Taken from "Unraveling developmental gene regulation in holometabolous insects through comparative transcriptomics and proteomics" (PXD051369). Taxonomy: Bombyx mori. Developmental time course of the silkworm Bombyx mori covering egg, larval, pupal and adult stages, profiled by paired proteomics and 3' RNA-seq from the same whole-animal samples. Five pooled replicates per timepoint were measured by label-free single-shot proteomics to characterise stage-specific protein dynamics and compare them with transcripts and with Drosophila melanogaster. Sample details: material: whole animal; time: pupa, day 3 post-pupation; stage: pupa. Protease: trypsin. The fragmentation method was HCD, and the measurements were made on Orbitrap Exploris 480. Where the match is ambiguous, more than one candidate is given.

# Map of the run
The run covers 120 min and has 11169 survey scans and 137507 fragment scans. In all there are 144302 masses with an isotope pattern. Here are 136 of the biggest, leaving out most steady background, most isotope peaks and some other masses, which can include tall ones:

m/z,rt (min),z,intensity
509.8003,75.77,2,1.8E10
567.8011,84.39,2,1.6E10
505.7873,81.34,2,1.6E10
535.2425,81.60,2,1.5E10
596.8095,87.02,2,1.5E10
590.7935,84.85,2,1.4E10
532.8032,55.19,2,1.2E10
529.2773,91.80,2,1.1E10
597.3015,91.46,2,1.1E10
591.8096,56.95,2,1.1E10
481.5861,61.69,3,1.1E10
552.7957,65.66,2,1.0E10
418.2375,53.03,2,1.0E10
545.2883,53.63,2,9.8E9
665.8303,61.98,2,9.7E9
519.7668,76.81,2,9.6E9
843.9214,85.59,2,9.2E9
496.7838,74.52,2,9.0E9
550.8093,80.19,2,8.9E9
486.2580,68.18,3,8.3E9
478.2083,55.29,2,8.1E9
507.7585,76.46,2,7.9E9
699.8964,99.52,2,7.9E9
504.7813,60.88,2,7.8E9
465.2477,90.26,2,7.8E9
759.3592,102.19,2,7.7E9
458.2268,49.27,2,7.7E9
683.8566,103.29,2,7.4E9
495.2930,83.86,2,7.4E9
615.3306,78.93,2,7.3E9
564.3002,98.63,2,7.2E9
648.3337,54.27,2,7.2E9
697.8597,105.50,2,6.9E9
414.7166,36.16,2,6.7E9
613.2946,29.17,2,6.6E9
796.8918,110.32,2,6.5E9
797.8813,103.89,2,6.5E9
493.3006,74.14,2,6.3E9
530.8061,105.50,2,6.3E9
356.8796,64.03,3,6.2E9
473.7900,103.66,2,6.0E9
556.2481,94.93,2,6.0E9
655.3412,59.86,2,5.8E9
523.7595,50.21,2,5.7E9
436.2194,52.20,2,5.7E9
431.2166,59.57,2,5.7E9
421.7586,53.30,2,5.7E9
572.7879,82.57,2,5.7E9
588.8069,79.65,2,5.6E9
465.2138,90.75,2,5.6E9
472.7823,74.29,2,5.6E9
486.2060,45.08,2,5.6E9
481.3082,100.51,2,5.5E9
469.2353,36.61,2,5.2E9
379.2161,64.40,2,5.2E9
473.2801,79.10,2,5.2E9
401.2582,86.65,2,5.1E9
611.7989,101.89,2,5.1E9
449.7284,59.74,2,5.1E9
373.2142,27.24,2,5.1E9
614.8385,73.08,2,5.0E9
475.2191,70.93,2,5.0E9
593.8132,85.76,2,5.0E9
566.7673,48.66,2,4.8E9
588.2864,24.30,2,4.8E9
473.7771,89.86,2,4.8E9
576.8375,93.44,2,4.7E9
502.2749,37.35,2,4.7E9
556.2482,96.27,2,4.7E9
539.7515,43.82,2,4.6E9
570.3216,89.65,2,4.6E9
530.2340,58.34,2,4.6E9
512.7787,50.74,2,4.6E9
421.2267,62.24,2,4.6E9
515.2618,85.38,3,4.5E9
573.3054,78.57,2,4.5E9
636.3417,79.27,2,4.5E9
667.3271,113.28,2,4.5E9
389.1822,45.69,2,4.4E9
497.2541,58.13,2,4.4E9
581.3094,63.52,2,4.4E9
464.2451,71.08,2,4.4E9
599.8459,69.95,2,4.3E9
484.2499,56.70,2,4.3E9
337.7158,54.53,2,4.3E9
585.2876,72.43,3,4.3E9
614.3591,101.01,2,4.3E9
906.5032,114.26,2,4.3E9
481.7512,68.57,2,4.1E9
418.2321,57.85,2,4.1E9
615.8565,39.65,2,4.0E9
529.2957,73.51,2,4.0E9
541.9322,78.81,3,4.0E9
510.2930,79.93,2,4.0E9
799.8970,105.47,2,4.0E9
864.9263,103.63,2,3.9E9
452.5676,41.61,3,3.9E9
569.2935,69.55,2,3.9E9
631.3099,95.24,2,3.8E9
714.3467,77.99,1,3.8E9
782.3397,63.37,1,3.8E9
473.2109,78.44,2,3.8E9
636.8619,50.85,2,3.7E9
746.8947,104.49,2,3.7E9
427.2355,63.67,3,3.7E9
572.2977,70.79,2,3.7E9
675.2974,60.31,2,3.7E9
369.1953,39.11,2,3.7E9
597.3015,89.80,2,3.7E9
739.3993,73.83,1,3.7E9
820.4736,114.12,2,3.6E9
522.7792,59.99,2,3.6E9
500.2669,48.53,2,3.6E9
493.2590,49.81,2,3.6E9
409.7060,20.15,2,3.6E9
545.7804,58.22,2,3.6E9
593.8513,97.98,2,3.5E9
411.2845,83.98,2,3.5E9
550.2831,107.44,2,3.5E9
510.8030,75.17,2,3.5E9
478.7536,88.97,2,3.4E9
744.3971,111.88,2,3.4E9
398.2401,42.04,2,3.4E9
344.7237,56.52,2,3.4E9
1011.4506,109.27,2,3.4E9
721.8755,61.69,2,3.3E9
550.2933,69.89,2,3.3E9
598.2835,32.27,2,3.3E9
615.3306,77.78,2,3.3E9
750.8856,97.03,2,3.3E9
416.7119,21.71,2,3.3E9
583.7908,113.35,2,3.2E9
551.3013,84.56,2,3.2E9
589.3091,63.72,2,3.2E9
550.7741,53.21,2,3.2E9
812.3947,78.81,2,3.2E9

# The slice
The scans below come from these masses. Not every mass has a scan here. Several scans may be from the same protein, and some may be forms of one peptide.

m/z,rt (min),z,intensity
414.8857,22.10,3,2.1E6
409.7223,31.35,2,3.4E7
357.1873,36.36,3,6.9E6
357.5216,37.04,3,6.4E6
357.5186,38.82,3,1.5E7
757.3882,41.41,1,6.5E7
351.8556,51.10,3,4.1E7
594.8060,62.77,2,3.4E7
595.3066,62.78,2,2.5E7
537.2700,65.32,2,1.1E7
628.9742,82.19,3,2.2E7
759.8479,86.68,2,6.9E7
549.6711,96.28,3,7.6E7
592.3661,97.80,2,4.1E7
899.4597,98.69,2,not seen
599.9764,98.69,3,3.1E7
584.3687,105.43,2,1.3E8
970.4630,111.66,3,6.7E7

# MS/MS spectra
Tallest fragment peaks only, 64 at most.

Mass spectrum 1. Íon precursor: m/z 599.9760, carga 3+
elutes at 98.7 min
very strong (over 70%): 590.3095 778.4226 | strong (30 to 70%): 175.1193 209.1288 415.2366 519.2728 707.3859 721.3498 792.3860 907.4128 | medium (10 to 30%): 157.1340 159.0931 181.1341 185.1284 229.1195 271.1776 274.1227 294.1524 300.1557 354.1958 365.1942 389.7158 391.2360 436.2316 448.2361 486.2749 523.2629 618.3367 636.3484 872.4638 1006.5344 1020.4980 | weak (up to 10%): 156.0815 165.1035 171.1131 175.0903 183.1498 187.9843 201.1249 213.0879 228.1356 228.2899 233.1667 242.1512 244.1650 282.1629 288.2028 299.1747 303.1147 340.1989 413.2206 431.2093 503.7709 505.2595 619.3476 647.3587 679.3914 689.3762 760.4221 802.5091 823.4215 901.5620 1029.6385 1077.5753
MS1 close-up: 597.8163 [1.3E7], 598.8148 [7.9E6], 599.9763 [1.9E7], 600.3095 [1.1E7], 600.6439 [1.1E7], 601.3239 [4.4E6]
Fragment ions: 175.1193 (y1); 288.2028 (y2); 448.2361 (y3); 519.2728 (y4); 590.3095 (y5); 721.3498 (y6); 792.3860 (y7); 907.4128 (y8); 1020.4980 (y9); 365.1942 (b4); 436.2316 (b5); 523.2629 (b6); 636.3484 (b7); 707.3859 (b8); 354.1958 (b8^2); 778.4226 (b9); 389.7158 (b9^2); 1006.5344 (b11); 503.7709 (b11^2); 1077.5753 (b12); 271.1776 (y2-NH3); 431.2093 (y3-NH3); 618.3367 (b7-H2O); 689.3762 (b8-H2O); 679.3914 (a8); 157.1340 (internal LA-CO); 185.1284 (internal LA); 201.1249 (internal SL); 229.1195 (internal LD); 274.1227 (internal C[Carbamidomethyl]L); 300.1557 (internal ALD); 303.1147 (internal AAC[Carbamidomethyl])
Proposed sequence: GVHAASLAALDAMAAC[Carbamidomethyl]LR (0.99)

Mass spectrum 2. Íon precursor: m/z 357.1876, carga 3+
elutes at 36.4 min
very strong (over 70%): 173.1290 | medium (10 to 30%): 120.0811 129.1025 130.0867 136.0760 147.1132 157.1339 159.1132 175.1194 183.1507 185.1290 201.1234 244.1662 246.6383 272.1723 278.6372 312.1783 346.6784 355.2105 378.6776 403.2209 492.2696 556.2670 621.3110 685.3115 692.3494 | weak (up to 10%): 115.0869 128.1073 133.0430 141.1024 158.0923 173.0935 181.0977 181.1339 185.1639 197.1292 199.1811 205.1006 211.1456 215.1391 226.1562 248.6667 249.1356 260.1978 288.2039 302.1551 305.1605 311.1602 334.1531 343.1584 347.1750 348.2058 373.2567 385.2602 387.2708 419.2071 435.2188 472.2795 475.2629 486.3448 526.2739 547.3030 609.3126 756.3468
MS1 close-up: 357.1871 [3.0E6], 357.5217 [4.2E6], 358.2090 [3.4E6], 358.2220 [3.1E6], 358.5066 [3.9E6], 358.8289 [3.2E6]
Fragment ions: 175.1194 (y1); 272.1723 (y2); 419.2071 (y3); 556.2670 (y4); 278.6372 (y4^2); 685.3115 (y5); 343.1584 (y5^2); 756.3468 (y6); 378.6776 (y6^2); 435.2188 (y7^2); 201.1234 (b2); 158.0923 (y1-NH3); 355.2105 (y3-CH4SO); 492.2696 (y4-CH4SO); 246.6383 (y4-CH4SO^2); 621.3110 (y5-CH4SO); 311.1602 (y5-CH4SO^2); 334.1531 (y5-H2O^2); 692.3494 (y6-CH4SO); 346.6784 (y6-CH4SO^2); 403.2209 (y7-CH4SO^2); 173.1290 (a2)
Proposed sequence: SLLAEHM[Oxidation]PR (0.99)

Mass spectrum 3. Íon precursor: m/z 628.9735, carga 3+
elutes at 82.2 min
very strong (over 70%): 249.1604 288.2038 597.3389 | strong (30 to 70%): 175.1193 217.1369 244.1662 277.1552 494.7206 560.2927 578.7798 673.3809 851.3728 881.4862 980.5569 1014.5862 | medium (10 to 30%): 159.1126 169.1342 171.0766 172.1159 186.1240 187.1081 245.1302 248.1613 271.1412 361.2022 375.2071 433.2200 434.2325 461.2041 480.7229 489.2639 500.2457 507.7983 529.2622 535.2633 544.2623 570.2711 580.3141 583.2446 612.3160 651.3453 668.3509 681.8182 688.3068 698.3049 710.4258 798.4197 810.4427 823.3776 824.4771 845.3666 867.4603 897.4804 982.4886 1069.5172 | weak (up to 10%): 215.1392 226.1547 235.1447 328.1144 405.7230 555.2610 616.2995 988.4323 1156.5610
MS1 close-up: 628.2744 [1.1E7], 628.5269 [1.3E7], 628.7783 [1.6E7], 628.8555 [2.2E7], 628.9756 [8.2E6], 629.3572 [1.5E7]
Fragment ions: 248.1613 (y2); 580.3141 (y5); 651.3453 (y6); 798.4197 (y7); 897.4804 (y8); 500.2457 (b4); 688.3068 (b6); 851.3728 (b7); 988.4323 (b8); 494.7206 (b8^2); 544.2623 (b9^2); 681.8182 (b12^2); 823.3776 (a7)
Proposed sequence: RLDDMGYHVFAGFQTK (0.99)
Probable co-eluting peptide: IYVGNLPPDIR, charge 2, m/z 628.85; its peaks: 175.1193 (y1); 277.1552 (b2); 288.2038 (y2); 597.3389 (y5); 710.4258 (y6); 881.4862 (y8); 980.5569 (y9)

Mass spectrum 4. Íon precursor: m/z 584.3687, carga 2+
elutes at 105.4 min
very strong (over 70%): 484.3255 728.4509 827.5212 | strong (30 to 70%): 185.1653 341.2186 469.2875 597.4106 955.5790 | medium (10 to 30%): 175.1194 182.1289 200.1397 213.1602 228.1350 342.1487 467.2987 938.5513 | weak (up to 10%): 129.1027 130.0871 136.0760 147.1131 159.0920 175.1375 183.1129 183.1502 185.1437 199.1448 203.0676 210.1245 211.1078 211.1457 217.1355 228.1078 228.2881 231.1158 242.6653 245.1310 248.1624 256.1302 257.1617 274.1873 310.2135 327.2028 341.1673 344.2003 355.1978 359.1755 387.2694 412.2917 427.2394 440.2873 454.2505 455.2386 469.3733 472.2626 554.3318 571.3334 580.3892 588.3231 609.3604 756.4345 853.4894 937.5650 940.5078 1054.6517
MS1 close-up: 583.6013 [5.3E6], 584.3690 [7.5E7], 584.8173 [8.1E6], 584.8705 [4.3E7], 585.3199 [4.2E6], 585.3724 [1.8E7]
Fragment ions: 175.1194 (y1); 274.1873 (y2); 387.2694 (y3); 484.3255 (y4); 597.4106 (y5); 728.4509 (y6); 827.5212 (y7); 955.5790 (y8); 1054.6517 (y9); 213.1602 (b2); 341.2186 (b3); 440.2873 (b4); 571.3334 (b5); 257.1617 (y2-NH3); 467.2987 (y4-NH3); 580.3892 (y5-NH3); 938.5513 (y8-NH3); 185.1653 (a2); 412.2917 (a4); 183.1502 (internal LP-CO); 200.1397 (internal VQ-CO); 211.1457 (internal LP); 217.1355 (internal ML-CO); 228.1350 (internal VQ); 231.1158 (internal VM); 245.1310 (internal ML); 310.2135 (internal PLV); 327.2028 (internal VQV); 344.2003 (internal VML); 359.1755 (internal QVM); 472.2626 (internal QVML)
Proposed sequence: LVQVMLPLVR (0.99)

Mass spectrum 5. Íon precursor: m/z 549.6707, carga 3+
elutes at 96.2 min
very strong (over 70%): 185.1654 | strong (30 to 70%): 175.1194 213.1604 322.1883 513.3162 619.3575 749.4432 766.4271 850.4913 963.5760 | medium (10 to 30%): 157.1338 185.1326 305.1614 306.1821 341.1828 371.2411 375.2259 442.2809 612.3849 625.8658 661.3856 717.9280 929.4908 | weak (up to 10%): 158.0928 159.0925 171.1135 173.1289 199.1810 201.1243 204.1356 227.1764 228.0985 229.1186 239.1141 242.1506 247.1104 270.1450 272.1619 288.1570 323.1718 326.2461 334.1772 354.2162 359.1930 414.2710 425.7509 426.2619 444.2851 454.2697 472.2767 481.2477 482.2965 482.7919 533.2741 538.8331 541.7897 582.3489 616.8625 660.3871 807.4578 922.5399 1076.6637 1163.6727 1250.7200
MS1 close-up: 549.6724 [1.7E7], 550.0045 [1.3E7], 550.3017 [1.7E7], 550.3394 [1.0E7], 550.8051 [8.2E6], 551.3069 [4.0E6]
Fragment ions: 175.1194 (y1); 371.2411 (y3); 442.2809 (y4); 513.3162 (y5); 612.3849 (y6); 749.4432 (y7); 375.2259 (y7^2); 850.4913 (y8); 425.7509 (y8^2); 963.5760 (y9); 482.2965 (y9^2); 1076.6637 (y10); 538.8331 (y10^2); 582.3489 (y11^2); 1250.7200 (y12); 625.8658 (y12^2); 661.3856 (y13^2); 717.9280 (y14^2); 213.1604 (b2); 326.2461 (b3); 158.0928 (y1-NH3); 354.2162 (y3-NH3); 616.8625 (y12-H2O^2); 185.1654 (a2); 171.1135 (internal VA); 173.1289 (internal SI-CO); 199.1810 (internal IL-CO); 201.1243 (internal SI); 227.1764 (internal IL); 239.1141 (internal TH); 242.1506 (internal VAA); 270.1450 (internal SSI-H2O); 272.1619 (internal LAS); 288.1570 (internal SSI); 359.1930 (internal LASS)
Proposed sequence: IVLASSILTHVAAPVR (0.99)

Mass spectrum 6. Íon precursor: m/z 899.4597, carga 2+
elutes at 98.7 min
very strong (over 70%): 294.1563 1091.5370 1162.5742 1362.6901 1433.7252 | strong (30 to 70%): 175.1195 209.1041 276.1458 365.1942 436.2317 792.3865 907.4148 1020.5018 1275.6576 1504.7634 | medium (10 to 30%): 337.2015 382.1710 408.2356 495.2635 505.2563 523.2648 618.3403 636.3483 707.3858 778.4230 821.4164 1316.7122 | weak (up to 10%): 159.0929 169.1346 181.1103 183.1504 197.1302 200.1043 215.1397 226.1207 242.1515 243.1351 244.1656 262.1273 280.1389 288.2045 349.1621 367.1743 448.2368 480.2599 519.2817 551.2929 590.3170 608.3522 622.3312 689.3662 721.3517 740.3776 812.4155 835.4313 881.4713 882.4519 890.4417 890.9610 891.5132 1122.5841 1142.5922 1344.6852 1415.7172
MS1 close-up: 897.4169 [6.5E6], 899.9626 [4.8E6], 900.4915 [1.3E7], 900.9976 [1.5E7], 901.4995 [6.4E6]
The same neutral mass as scan 1, at another charge and at about the same time. Recurring here: scan 1's b9, y1, y2, y3, y6, y7, y8 and y9.
Fragment ions: 175.1195 (y1); 288.2045 (y2); 448.2368 (y3); 721.3517 (y6); 792.3865 (y7); 907.4148 (y8); 1020.5018 (y9); 1091.5370 (y10); 1162.5742 (y11); 1275.6576 (y12); 1362.6901 (y13); 1433.7252 (y14); 1504.7634 (y15); 821.4164 (y16^2); 294.1563 (b3); 365.1942 (b4); 436.2317 (b5); 523.2648 (b6); 636.3483 (b7); 707.3858 (b8); 778.4230 (b9); 891.5132 (b10); 1344.6852 (y13-H2O); 1415.7172 (y14-H2O); 276.1458 (b3-H2O); 505.2563 (b6-H2O); 618.3403 (b7-H2O); 337.2015 (a4); 408.2356 (a5); 608.3522 (a7); 181.1103 (internal HA-CO); 209.1041 (internal HA); 280.1389 (internal HAA); 367.1743 (internal HAAS)
Proposed sequence: GVHAASLAALDAMAAC[Carbamidomethyl]LR (0.99)

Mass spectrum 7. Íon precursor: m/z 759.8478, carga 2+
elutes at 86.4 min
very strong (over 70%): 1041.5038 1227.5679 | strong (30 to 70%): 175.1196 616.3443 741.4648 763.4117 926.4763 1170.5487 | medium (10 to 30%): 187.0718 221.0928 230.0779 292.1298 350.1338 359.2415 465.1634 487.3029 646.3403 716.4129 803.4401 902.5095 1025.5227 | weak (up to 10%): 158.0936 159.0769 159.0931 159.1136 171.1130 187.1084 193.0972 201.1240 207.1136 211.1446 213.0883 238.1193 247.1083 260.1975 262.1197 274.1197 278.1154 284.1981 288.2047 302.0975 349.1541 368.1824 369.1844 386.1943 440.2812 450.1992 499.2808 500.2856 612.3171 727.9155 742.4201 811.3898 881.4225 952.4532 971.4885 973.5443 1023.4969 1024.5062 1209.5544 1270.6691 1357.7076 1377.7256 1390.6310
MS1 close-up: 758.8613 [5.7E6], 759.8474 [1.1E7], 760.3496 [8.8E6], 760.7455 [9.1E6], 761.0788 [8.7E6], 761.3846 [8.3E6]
Fragment ions: 175.1196 (y1); 288.2047 (y2); 359.2415 (y3); 487.3029 (y4); 616.3443 (y5); 763.4117 (y6); 926.4763 (y7); 1041.5038 (y8); 1170.5487 (y9); 1227.5679 (y10); 1390.6310 (y11); 292.1298 (b3); 349.1541 (b4); 158.0936 (y1-NH3); 1023.4969 (y8-H2O); 1209.5544 (y10-H2O); 274.1197 (b3-H2O); 159.0769 (internal GE-CO); 187.0718 (internal GE); 193.0972 (internal YG-CO); 221.0928 (internal YG); 302.0975 (internal GED); 350.1338 (internal YGE); 465.1634 (internal YGED)
Proposed sequence: GAYGEDYFEQALR (0.99)

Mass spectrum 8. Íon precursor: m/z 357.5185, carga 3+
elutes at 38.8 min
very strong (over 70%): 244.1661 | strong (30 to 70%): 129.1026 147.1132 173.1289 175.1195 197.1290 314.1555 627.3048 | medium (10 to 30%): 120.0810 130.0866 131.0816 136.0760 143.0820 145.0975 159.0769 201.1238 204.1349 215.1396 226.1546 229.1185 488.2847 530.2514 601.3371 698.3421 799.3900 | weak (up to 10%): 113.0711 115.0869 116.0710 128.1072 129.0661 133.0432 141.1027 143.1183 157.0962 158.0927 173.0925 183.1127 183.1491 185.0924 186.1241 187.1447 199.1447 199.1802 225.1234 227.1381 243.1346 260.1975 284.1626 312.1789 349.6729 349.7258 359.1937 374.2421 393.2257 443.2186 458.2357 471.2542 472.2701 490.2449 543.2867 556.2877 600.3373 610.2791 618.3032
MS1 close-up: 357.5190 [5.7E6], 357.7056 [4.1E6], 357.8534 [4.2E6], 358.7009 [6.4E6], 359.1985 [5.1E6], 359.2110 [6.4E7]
Fragment ions: 175.1195 (y1); 312.1789 (y2); 443.2186 (y3); 530.2514 (y4); 627.3048 (y5); 314.1555 (y5^2); 698.3421 (y6); 349.6729 (y6^2); 799.3900 (y7); 159.0769 (b2); 158.0927 (y1-NH3); 610.2791 (y5-NH3); 131.0816 (a2); 244.1661 (a3)
Proposed sequence: ASITAPSMHR (0.99)

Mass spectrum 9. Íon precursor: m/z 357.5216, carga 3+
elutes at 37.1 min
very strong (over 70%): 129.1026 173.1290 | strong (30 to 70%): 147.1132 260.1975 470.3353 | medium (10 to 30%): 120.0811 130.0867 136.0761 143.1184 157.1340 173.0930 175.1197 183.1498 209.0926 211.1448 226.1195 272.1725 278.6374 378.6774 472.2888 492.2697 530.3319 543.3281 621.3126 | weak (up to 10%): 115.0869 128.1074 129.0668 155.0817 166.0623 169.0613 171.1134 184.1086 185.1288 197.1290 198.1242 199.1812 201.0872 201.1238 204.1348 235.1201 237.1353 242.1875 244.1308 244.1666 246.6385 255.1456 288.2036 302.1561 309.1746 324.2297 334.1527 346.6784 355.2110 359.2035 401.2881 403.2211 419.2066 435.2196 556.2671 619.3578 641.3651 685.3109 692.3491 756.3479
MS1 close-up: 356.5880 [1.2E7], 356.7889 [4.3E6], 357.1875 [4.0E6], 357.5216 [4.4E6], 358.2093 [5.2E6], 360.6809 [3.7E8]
Fragment ions: 175.1197 (y1); 272.1725 (y2); 419.2066 (y3); 556.2671 (y4); 278.6374 (y4^2); 685.3109 (y5); 756.3479 (y6); 378.6774 (y6^2); 435.2196 (y7^2); 201.1238 (b2); 255.1456 (y2-NH3); 355.2110 (y3-CH4SO); 492.2697 (y4-CH4SO); 246.6385 (y4-CH4SO^2); 621.3126 (y5-CH4SO); 334.1527 (y5-H2O^2); 692.3491 (y6-CH4SO); 346.6784 (y6-CH4SO^2); 403.2211 (y7-CH4SO^2); 173.1290 (a2)
Proposed sequence: SLLAEHM[Oxidation]PR as its M+1 isotope (0.95)

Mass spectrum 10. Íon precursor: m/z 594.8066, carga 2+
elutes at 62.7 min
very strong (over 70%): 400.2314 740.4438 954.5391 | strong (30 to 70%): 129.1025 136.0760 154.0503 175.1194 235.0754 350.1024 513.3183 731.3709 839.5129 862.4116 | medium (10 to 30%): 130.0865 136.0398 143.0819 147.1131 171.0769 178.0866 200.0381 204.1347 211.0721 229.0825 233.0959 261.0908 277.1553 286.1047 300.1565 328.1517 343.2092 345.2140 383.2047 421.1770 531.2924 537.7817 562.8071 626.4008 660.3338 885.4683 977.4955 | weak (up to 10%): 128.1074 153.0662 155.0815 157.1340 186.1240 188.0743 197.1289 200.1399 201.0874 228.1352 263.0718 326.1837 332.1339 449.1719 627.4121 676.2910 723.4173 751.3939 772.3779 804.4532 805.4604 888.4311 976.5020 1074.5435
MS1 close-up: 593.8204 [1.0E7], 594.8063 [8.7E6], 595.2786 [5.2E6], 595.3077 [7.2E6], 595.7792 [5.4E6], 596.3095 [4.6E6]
Fragment ions: 175.1194 (y1); 343.2092 (y3); 400.2314 (y4); 513.3183 (y5); 626.4008 (y6); 740.4438 (y7); 839.5129 (y8); 954.5391 (y9); 235.0754 (b2); 350.1024 (b3); 449.1719 (b4); 326.1837 (y3-NH3); 383.2047 (y4-NH3); 723.4173 (y7-NH3); 171.0769 (b2-CH4SO); 286.1047 (b3-CH4SO); 421.1770 (a4); 562.8071 (precursor-CH4SO^2); 155.0815 (internal GP); 200.1399 (internal NL-CO); 228.1352 (internal NL); 263.0718 (internal M[Oxidation]D)
Proposed sequence: SM[Oxidation]DVNLLGPAR (0.99)

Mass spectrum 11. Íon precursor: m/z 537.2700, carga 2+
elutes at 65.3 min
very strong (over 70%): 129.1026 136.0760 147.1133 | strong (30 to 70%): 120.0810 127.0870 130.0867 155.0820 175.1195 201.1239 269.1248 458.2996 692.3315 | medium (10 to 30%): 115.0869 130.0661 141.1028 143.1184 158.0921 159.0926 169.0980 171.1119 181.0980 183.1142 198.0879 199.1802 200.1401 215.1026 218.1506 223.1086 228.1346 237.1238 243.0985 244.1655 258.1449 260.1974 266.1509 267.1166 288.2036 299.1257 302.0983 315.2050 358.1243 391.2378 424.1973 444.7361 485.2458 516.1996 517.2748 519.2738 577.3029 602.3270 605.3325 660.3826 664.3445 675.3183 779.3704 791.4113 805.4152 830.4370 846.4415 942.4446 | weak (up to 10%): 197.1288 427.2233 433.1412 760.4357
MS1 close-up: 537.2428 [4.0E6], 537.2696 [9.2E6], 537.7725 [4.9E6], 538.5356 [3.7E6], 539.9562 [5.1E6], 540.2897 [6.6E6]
Fragment ions: 147.1133 (y1); 260.1974 (y2); 391.2378 (y3); 577.3029 (y5); 692.3315 (y6); 805.4152 (y7); 155.0820 (b2); 269.1248 (b3); 129.1026 (y1-H2O); 130.0867 (y1-NH3); 127.0870 (a2); 302.0983 (internal DAD); 433.1412 (internal DADM)
Proposed sequence: [Delta:H(2)C(2)]-AGNIDADMLK (0.85)

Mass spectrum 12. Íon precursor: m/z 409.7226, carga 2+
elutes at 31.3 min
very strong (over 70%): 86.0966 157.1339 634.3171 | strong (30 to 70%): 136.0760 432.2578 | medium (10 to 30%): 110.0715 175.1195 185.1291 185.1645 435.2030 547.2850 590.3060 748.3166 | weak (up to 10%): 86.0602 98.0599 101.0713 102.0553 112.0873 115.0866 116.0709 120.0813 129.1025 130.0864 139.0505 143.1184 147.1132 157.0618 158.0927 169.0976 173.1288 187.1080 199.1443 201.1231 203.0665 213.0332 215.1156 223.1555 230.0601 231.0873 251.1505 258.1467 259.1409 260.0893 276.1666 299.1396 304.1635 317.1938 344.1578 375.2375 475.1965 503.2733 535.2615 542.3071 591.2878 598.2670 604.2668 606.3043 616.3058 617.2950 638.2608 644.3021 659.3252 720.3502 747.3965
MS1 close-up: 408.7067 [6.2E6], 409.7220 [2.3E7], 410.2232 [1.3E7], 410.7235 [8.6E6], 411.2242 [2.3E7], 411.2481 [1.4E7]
Fragment ions: 175.1195 (y1); 276.1666 (y2); 375.2375 (y3); 432.2578 (y4); 547.2850 (y5); 634.3171 (y6); 747.3965 (y7); 185.1291 (b2); 158.0927 (y1-NH3); 259.1409 (y2-NH3); 616.3058 (y6-H2O); 617.2950 (y6-NH3); 157.1339 (a2); 173.1288 (internal LS-CO); 201.1231 (internal LS); 203.0665 (internal SD); 258.1467 (internal GVT); 260.0893 (internal SDG); 86.0966 (L/I immonium); 112.0873 (R-NH3 immonium)
Proposed sequence: ALSDGVTR (0.99)

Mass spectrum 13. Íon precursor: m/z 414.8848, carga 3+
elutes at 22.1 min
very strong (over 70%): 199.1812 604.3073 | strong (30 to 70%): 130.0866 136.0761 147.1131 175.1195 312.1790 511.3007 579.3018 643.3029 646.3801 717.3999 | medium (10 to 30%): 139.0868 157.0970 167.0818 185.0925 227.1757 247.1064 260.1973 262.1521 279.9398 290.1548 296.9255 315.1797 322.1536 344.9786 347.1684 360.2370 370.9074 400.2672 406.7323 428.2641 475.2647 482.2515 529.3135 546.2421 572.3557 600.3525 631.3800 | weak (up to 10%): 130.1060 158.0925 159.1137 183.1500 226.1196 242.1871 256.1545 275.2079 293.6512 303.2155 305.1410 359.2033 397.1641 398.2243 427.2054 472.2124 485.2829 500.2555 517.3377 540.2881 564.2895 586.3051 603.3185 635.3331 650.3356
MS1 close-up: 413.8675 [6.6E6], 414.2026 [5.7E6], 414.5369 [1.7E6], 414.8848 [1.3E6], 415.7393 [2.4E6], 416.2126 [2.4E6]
Fragment ions: 175.1195 (y1); 312.1790 (y2); 546.2421 (y4); 643.3029 (y5); 322.1536 (y5^2); 315.1797 (b3); 158.0925 (b3^2); 428.2641 (b4); 529.3135 (b5); 600.3525 (b6); 482.2515 (y4-CH4SO); 579.3018 (y5-CH4SO); 290.1548 (y5-CH4SO^2); 650.3356 (y6-CH4SO); 511.3007 (b5-H2O); 256.1545 (b5-H2O^2); 400.2672 (a4); 572.3557 (a6)
Proposed sequence: RASITAPSM[Oxidation]HR (0.99)

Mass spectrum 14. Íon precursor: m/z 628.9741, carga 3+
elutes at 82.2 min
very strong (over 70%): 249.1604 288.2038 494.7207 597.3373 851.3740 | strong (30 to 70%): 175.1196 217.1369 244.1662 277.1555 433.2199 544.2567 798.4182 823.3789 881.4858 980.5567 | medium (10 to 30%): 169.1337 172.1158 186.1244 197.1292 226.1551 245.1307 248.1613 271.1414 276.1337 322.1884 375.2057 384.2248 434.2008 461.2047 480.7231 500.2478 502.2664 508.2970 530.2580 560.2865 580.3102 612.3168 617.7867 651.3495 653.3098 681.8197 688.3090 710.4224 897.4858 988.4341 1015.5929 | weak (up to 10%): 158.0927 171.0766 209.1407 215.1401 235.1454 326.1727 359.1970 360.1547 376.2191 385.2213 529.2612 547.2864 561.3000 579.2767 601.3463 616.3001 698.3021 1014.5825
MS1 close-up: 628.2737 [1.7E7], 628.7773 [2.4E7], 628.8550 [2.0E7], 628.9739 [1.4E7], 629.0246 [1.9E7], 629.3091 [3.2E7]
Same precursor as scan 3 and at about the same time. The peaks in common include that scan's b8^2, b9^2, b12^2, y2, y5, y6, y7 and y8.
Fragment ions: 248.1613 (y2); 376.2191 (y3); 580.3102 (y5); 651.3495 (y6); 798.4182 (y7); 897.4858 (y8); 385.2213 (b3); 500.2478 (b4); 688.3090 (b6); 851.3740 (b7); 988.4341 (b8); 494.7207 (b8^2); 544.2567 (b9^2); 617.7867 (b10^2); 653.3098 (b11^2); 681.8197 (b12^2); 359.1970 (y3-NH3); 823.3789 (a7); 276.1337 (internal FAG); 375.2057 (internal VFAG)
Proposed sequence: RLDDMGYHVFAGFQTK (0.99)
Probable co-eluting peptide: IYVGNLPPDIR, charge 2, m/z 628.85; its peaks: 175.1196 (y1); 277.1555 (b2); 288.2038 (y2); 547.2864 (b5); 597.3373 (y5); 710.4224 (y6); 881.4858 (y8); 980.5567 (y9)

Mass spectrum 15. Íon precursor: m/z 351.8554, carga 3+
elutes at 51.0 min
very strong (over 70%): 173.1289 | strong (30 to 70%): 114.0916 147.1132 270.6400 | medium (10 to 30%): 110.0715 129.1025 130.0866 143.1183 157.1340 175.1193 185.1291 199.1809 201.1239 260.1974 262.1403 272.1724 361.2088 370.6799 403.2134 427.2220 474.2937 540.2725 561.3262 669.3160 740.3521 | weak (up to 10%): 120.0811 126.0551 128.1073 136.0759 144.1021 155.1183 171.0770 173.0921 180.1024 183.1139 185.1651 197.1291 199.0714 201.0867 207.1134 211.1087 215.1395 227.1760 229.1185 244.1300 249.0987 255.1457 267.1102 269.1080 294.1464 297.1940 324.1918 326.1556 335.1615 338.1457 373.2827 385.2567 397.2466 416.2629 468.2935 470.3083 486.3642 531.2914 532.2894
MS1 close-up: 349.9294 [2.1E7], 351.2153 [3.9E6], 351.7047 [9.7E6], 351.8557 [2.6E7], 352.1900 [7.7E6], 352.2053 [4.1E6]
Compared with scan 2, the neutral mass is about 16.00 Da lighter. Shared peaks include scan 2's b2, y1 and y2. Moved by the same mass, divided by the ion's charge: scan 2's y3 to 403.2134, y4 to 540.2725, y4^2 to 270.6400, y5 to 669.3160, y5^2 to 335.1615.
Fragment ions: 175.1193 (y1); 272.1724 (y2); 403.2134 (y3); 540.2725 (y4); 270.6400 (y4^2); 669.3160 (y5); 335.1615 (y5^2); 740.3521 (y6); 370.6799 (y6^2); 427.2220 (y7^2); 201.1239 (b2); 255.1457 (y2-NH3); 326.1556 (y5-H2O^2); 183.1139 (b2-H2O); 173.1289 (a2); 157.1340 (internal LA-CO); 173.0921 (internal AE-CO); 185.1291 (internal LA); 199.1809 (internal LL-CO); 201.0867 (internal AE); 227.1760 (internal LL); 249.0987 (internal EH-H2O); 267.1102 (internal EH); 269.1080 (internal HM); 338.1457 (internal AEH); 110.0715 (H immonium)
Proposed sequence: SLLAEHMPR (0.99)

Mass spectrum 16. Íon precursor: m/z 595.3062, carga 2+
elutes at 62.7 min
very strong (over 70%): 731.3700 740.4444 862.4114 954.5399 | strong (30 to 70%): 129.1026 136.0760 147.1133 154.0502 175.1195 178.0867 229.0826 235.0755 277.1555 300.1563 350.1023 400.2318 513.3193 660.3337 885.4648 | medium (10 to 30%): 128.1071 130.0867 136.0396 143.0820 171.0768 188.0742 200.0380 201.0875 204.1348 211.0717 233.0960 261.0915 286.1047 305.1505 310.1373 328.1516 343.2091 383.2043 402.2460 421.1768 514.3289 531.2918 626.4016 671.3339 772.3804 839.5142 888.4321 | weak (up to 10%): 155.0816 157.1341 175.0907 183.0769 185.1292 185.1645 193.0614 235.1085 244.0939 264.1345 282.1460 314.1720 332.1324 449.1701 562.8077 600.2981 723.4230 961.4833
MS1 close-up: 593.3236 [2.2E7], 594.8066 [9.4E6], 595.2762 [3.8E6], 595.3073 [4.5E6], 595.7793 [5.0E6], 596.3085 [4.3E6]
Fragment ions: 175.1195 (y1); 343.2091 (y3); 400.2318 (y4); 513.3193 (y5); 626.4016 (y6); 740.4444 (y7); 839.5142 (y8); 954.5399 (y9); 235.0755 (b2); 350.1023 (b3); 449.1701 (b4); 383.2043 (y4-NH3); 723.4230 (y7-NH3); 171.0768 (b2-CH4SO); 286.1047 (b3-CH4SO); 421.1768 (a4); 562.8077 (precursor-CH4SO^2)
Proposed sequence: SM[Oxidation]DVNLLGPAR as its M+1 isotope (0.99)

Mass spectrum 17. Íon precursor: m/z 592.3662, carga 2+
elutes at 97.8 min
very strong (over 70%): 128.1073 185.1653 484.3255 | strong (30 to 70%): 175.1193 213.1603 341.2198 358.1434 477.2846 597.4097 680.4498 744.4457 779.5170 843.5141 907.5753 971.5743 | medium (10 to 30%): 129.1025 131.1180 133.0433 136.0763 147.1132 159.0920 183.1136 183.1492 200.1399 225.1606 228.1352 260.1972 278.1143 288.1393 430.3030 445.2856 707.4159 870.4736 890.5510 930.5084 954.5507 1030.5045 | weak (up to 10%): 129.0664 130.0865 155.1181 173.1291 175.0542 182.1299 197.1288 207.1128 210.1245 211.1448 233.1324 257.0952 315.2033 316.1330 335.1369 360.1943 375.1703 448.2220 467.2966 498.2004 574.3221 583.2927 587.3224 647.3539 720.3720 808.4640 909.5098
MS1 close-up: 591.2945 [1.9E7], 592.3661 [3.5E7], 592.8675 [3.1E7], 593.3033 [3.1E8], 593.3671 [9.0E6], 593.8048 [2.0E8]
Against scan 4, the neutral mass is about 16.00 Da heavier. Recurring here: scan 4's b2, b3, y1, y4 and y5. Moved by the same mass: scan 4's b5 to 587.3224, y6 to 744.4457, y7 to 843.5141, y8 to 971.5743.
Fragment ions: 175.1193 (y1); 484.3255 (y4); 597.4097 (y5); 744.4457 (y6); 843.5141 (y7); 971.5743 (y8); 213.1603 (b2); 341.2198 (b3); 587.3224 (b5); 467.2966 (y4-NH3); 680.4498 (y6-CH4SO); 779.5170 (y7-CH4SO); 907.5753 (y8-CH4SO); 954.5507 (y8-NH3); 185.1653 (a2); 360.1943 (internal VM[Oxidation]L); 375.1703 (internal QVM[Oxidation])
Proposed sequence: LVQVM[Oxidation]LPLVR (0.99)

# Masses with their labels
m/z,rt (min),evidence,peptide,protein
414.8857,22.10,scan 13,RASITAPSM[Oxidation]HR,"D-beta-hydroxybutyrate dehydrogenase, mitochondrial (A0A8R2M7P5)"
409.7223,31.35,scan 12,ALSDGVTR,"D-beta-hydroxybutyrate dehydrogenase, mitochondrial (A0A8R2M7P5)"
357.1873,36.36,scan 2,SLLAEHM[Oxidation]PR,"D-beta-hydroxybutyrate dehydrogenase, mitochondrial (A0A8R2M7P5)"
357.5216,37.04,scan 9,SLLAEHM[Oxidation]PR as its M+1 isotope,"D-beta-hydroxybutyrate dehydrogenase, mitochondrial (A0A8R2M7P5)"
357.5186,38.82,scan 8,ASITAPSMHR,"D-beta-hydroxybutyrate dehydrogenase, mitochondrial (A0A8R2M7P5)"
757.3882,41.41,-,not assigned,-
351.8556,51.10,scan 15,SLLAEHMPR,"D-beta-hydroxybutyrate dehydrogenase, mitochondrial (A0A8R2M7P5)"
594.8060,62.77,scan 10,SM[Oxidation]DVNLLGPAR,"D-beta-hydroxybutyrate dehydrogenase, mitochondrial (A0A8R2M7P5)"
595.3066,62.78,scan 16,SM[Oxidation]DVNLLGPAR as its M+1 isotope,"D-beta-hydroxybutyrate dehydrogenase, mitochondrial (A0A8R2M7P5)"
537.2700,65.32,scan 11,[Delta:H(2)C(2)]-AGNIDADMLK,"D-beta-hydroxybutyrate dehydrogenase, mitochondrial (A0A8R2M7P5)"
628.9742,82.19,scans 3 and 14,RLDDMGYHVFAGFQTK,"D-beta-hydroxybutyrate dehydrogenase, mitochondrial (A0A8R2M7P5)"
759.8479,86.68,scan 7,GAYGEDYFEQALR,"D-beta-hydroxybutyrate dehydrogenase, mitochondrial (A0A8R2M7P5)"
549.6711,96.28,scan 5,IVLASSILTHVAAPVR,"D-beta-hydroxybutyrate dehydrogenase, mitochondrial (A0A8R2M7P5)"
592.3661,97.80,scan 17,LVQVM[Oxidation]LPLVR,"D-beta-hydroxybutyrate dehydrogenase, mitochondrial (A0A8R2M7P5)"
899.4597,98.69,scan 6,GVHAASLAALDAMAAC[Carbamidomethyl]LR,"D-beta-hydroxybutyrate dehydrogenase, mitochondrial (A0A8R2M7P5)"
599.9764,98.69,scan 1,GVHAASLAALDAMAAC[Carbamidomethyl]LR,"D-beta-hydroxybutyrate dehydrogenase, mitochondrial (A0A8R2M7P5)"
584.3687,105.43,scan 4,LVQVMLPLVR,"D-beta-hydroxybutyrate dehydrogenase, mitochondrial (A0A8R2M7P5)"
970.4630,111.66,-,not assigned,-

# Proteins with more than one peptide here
- Scans 1, 2, 3, 4, 5, 6, 7, 8, 9, 10, 11, 12, 13, 14, 15, 16 and 17: 11 peptides of D-beta-hydroxybutyrate dehydrogenase, mitochondrial (A0A8R2M7P5). These scans cover residues 9-19, 121-146, 210-230, 236-269, 316-328, 347-354 and 372-380 of its 389 residues.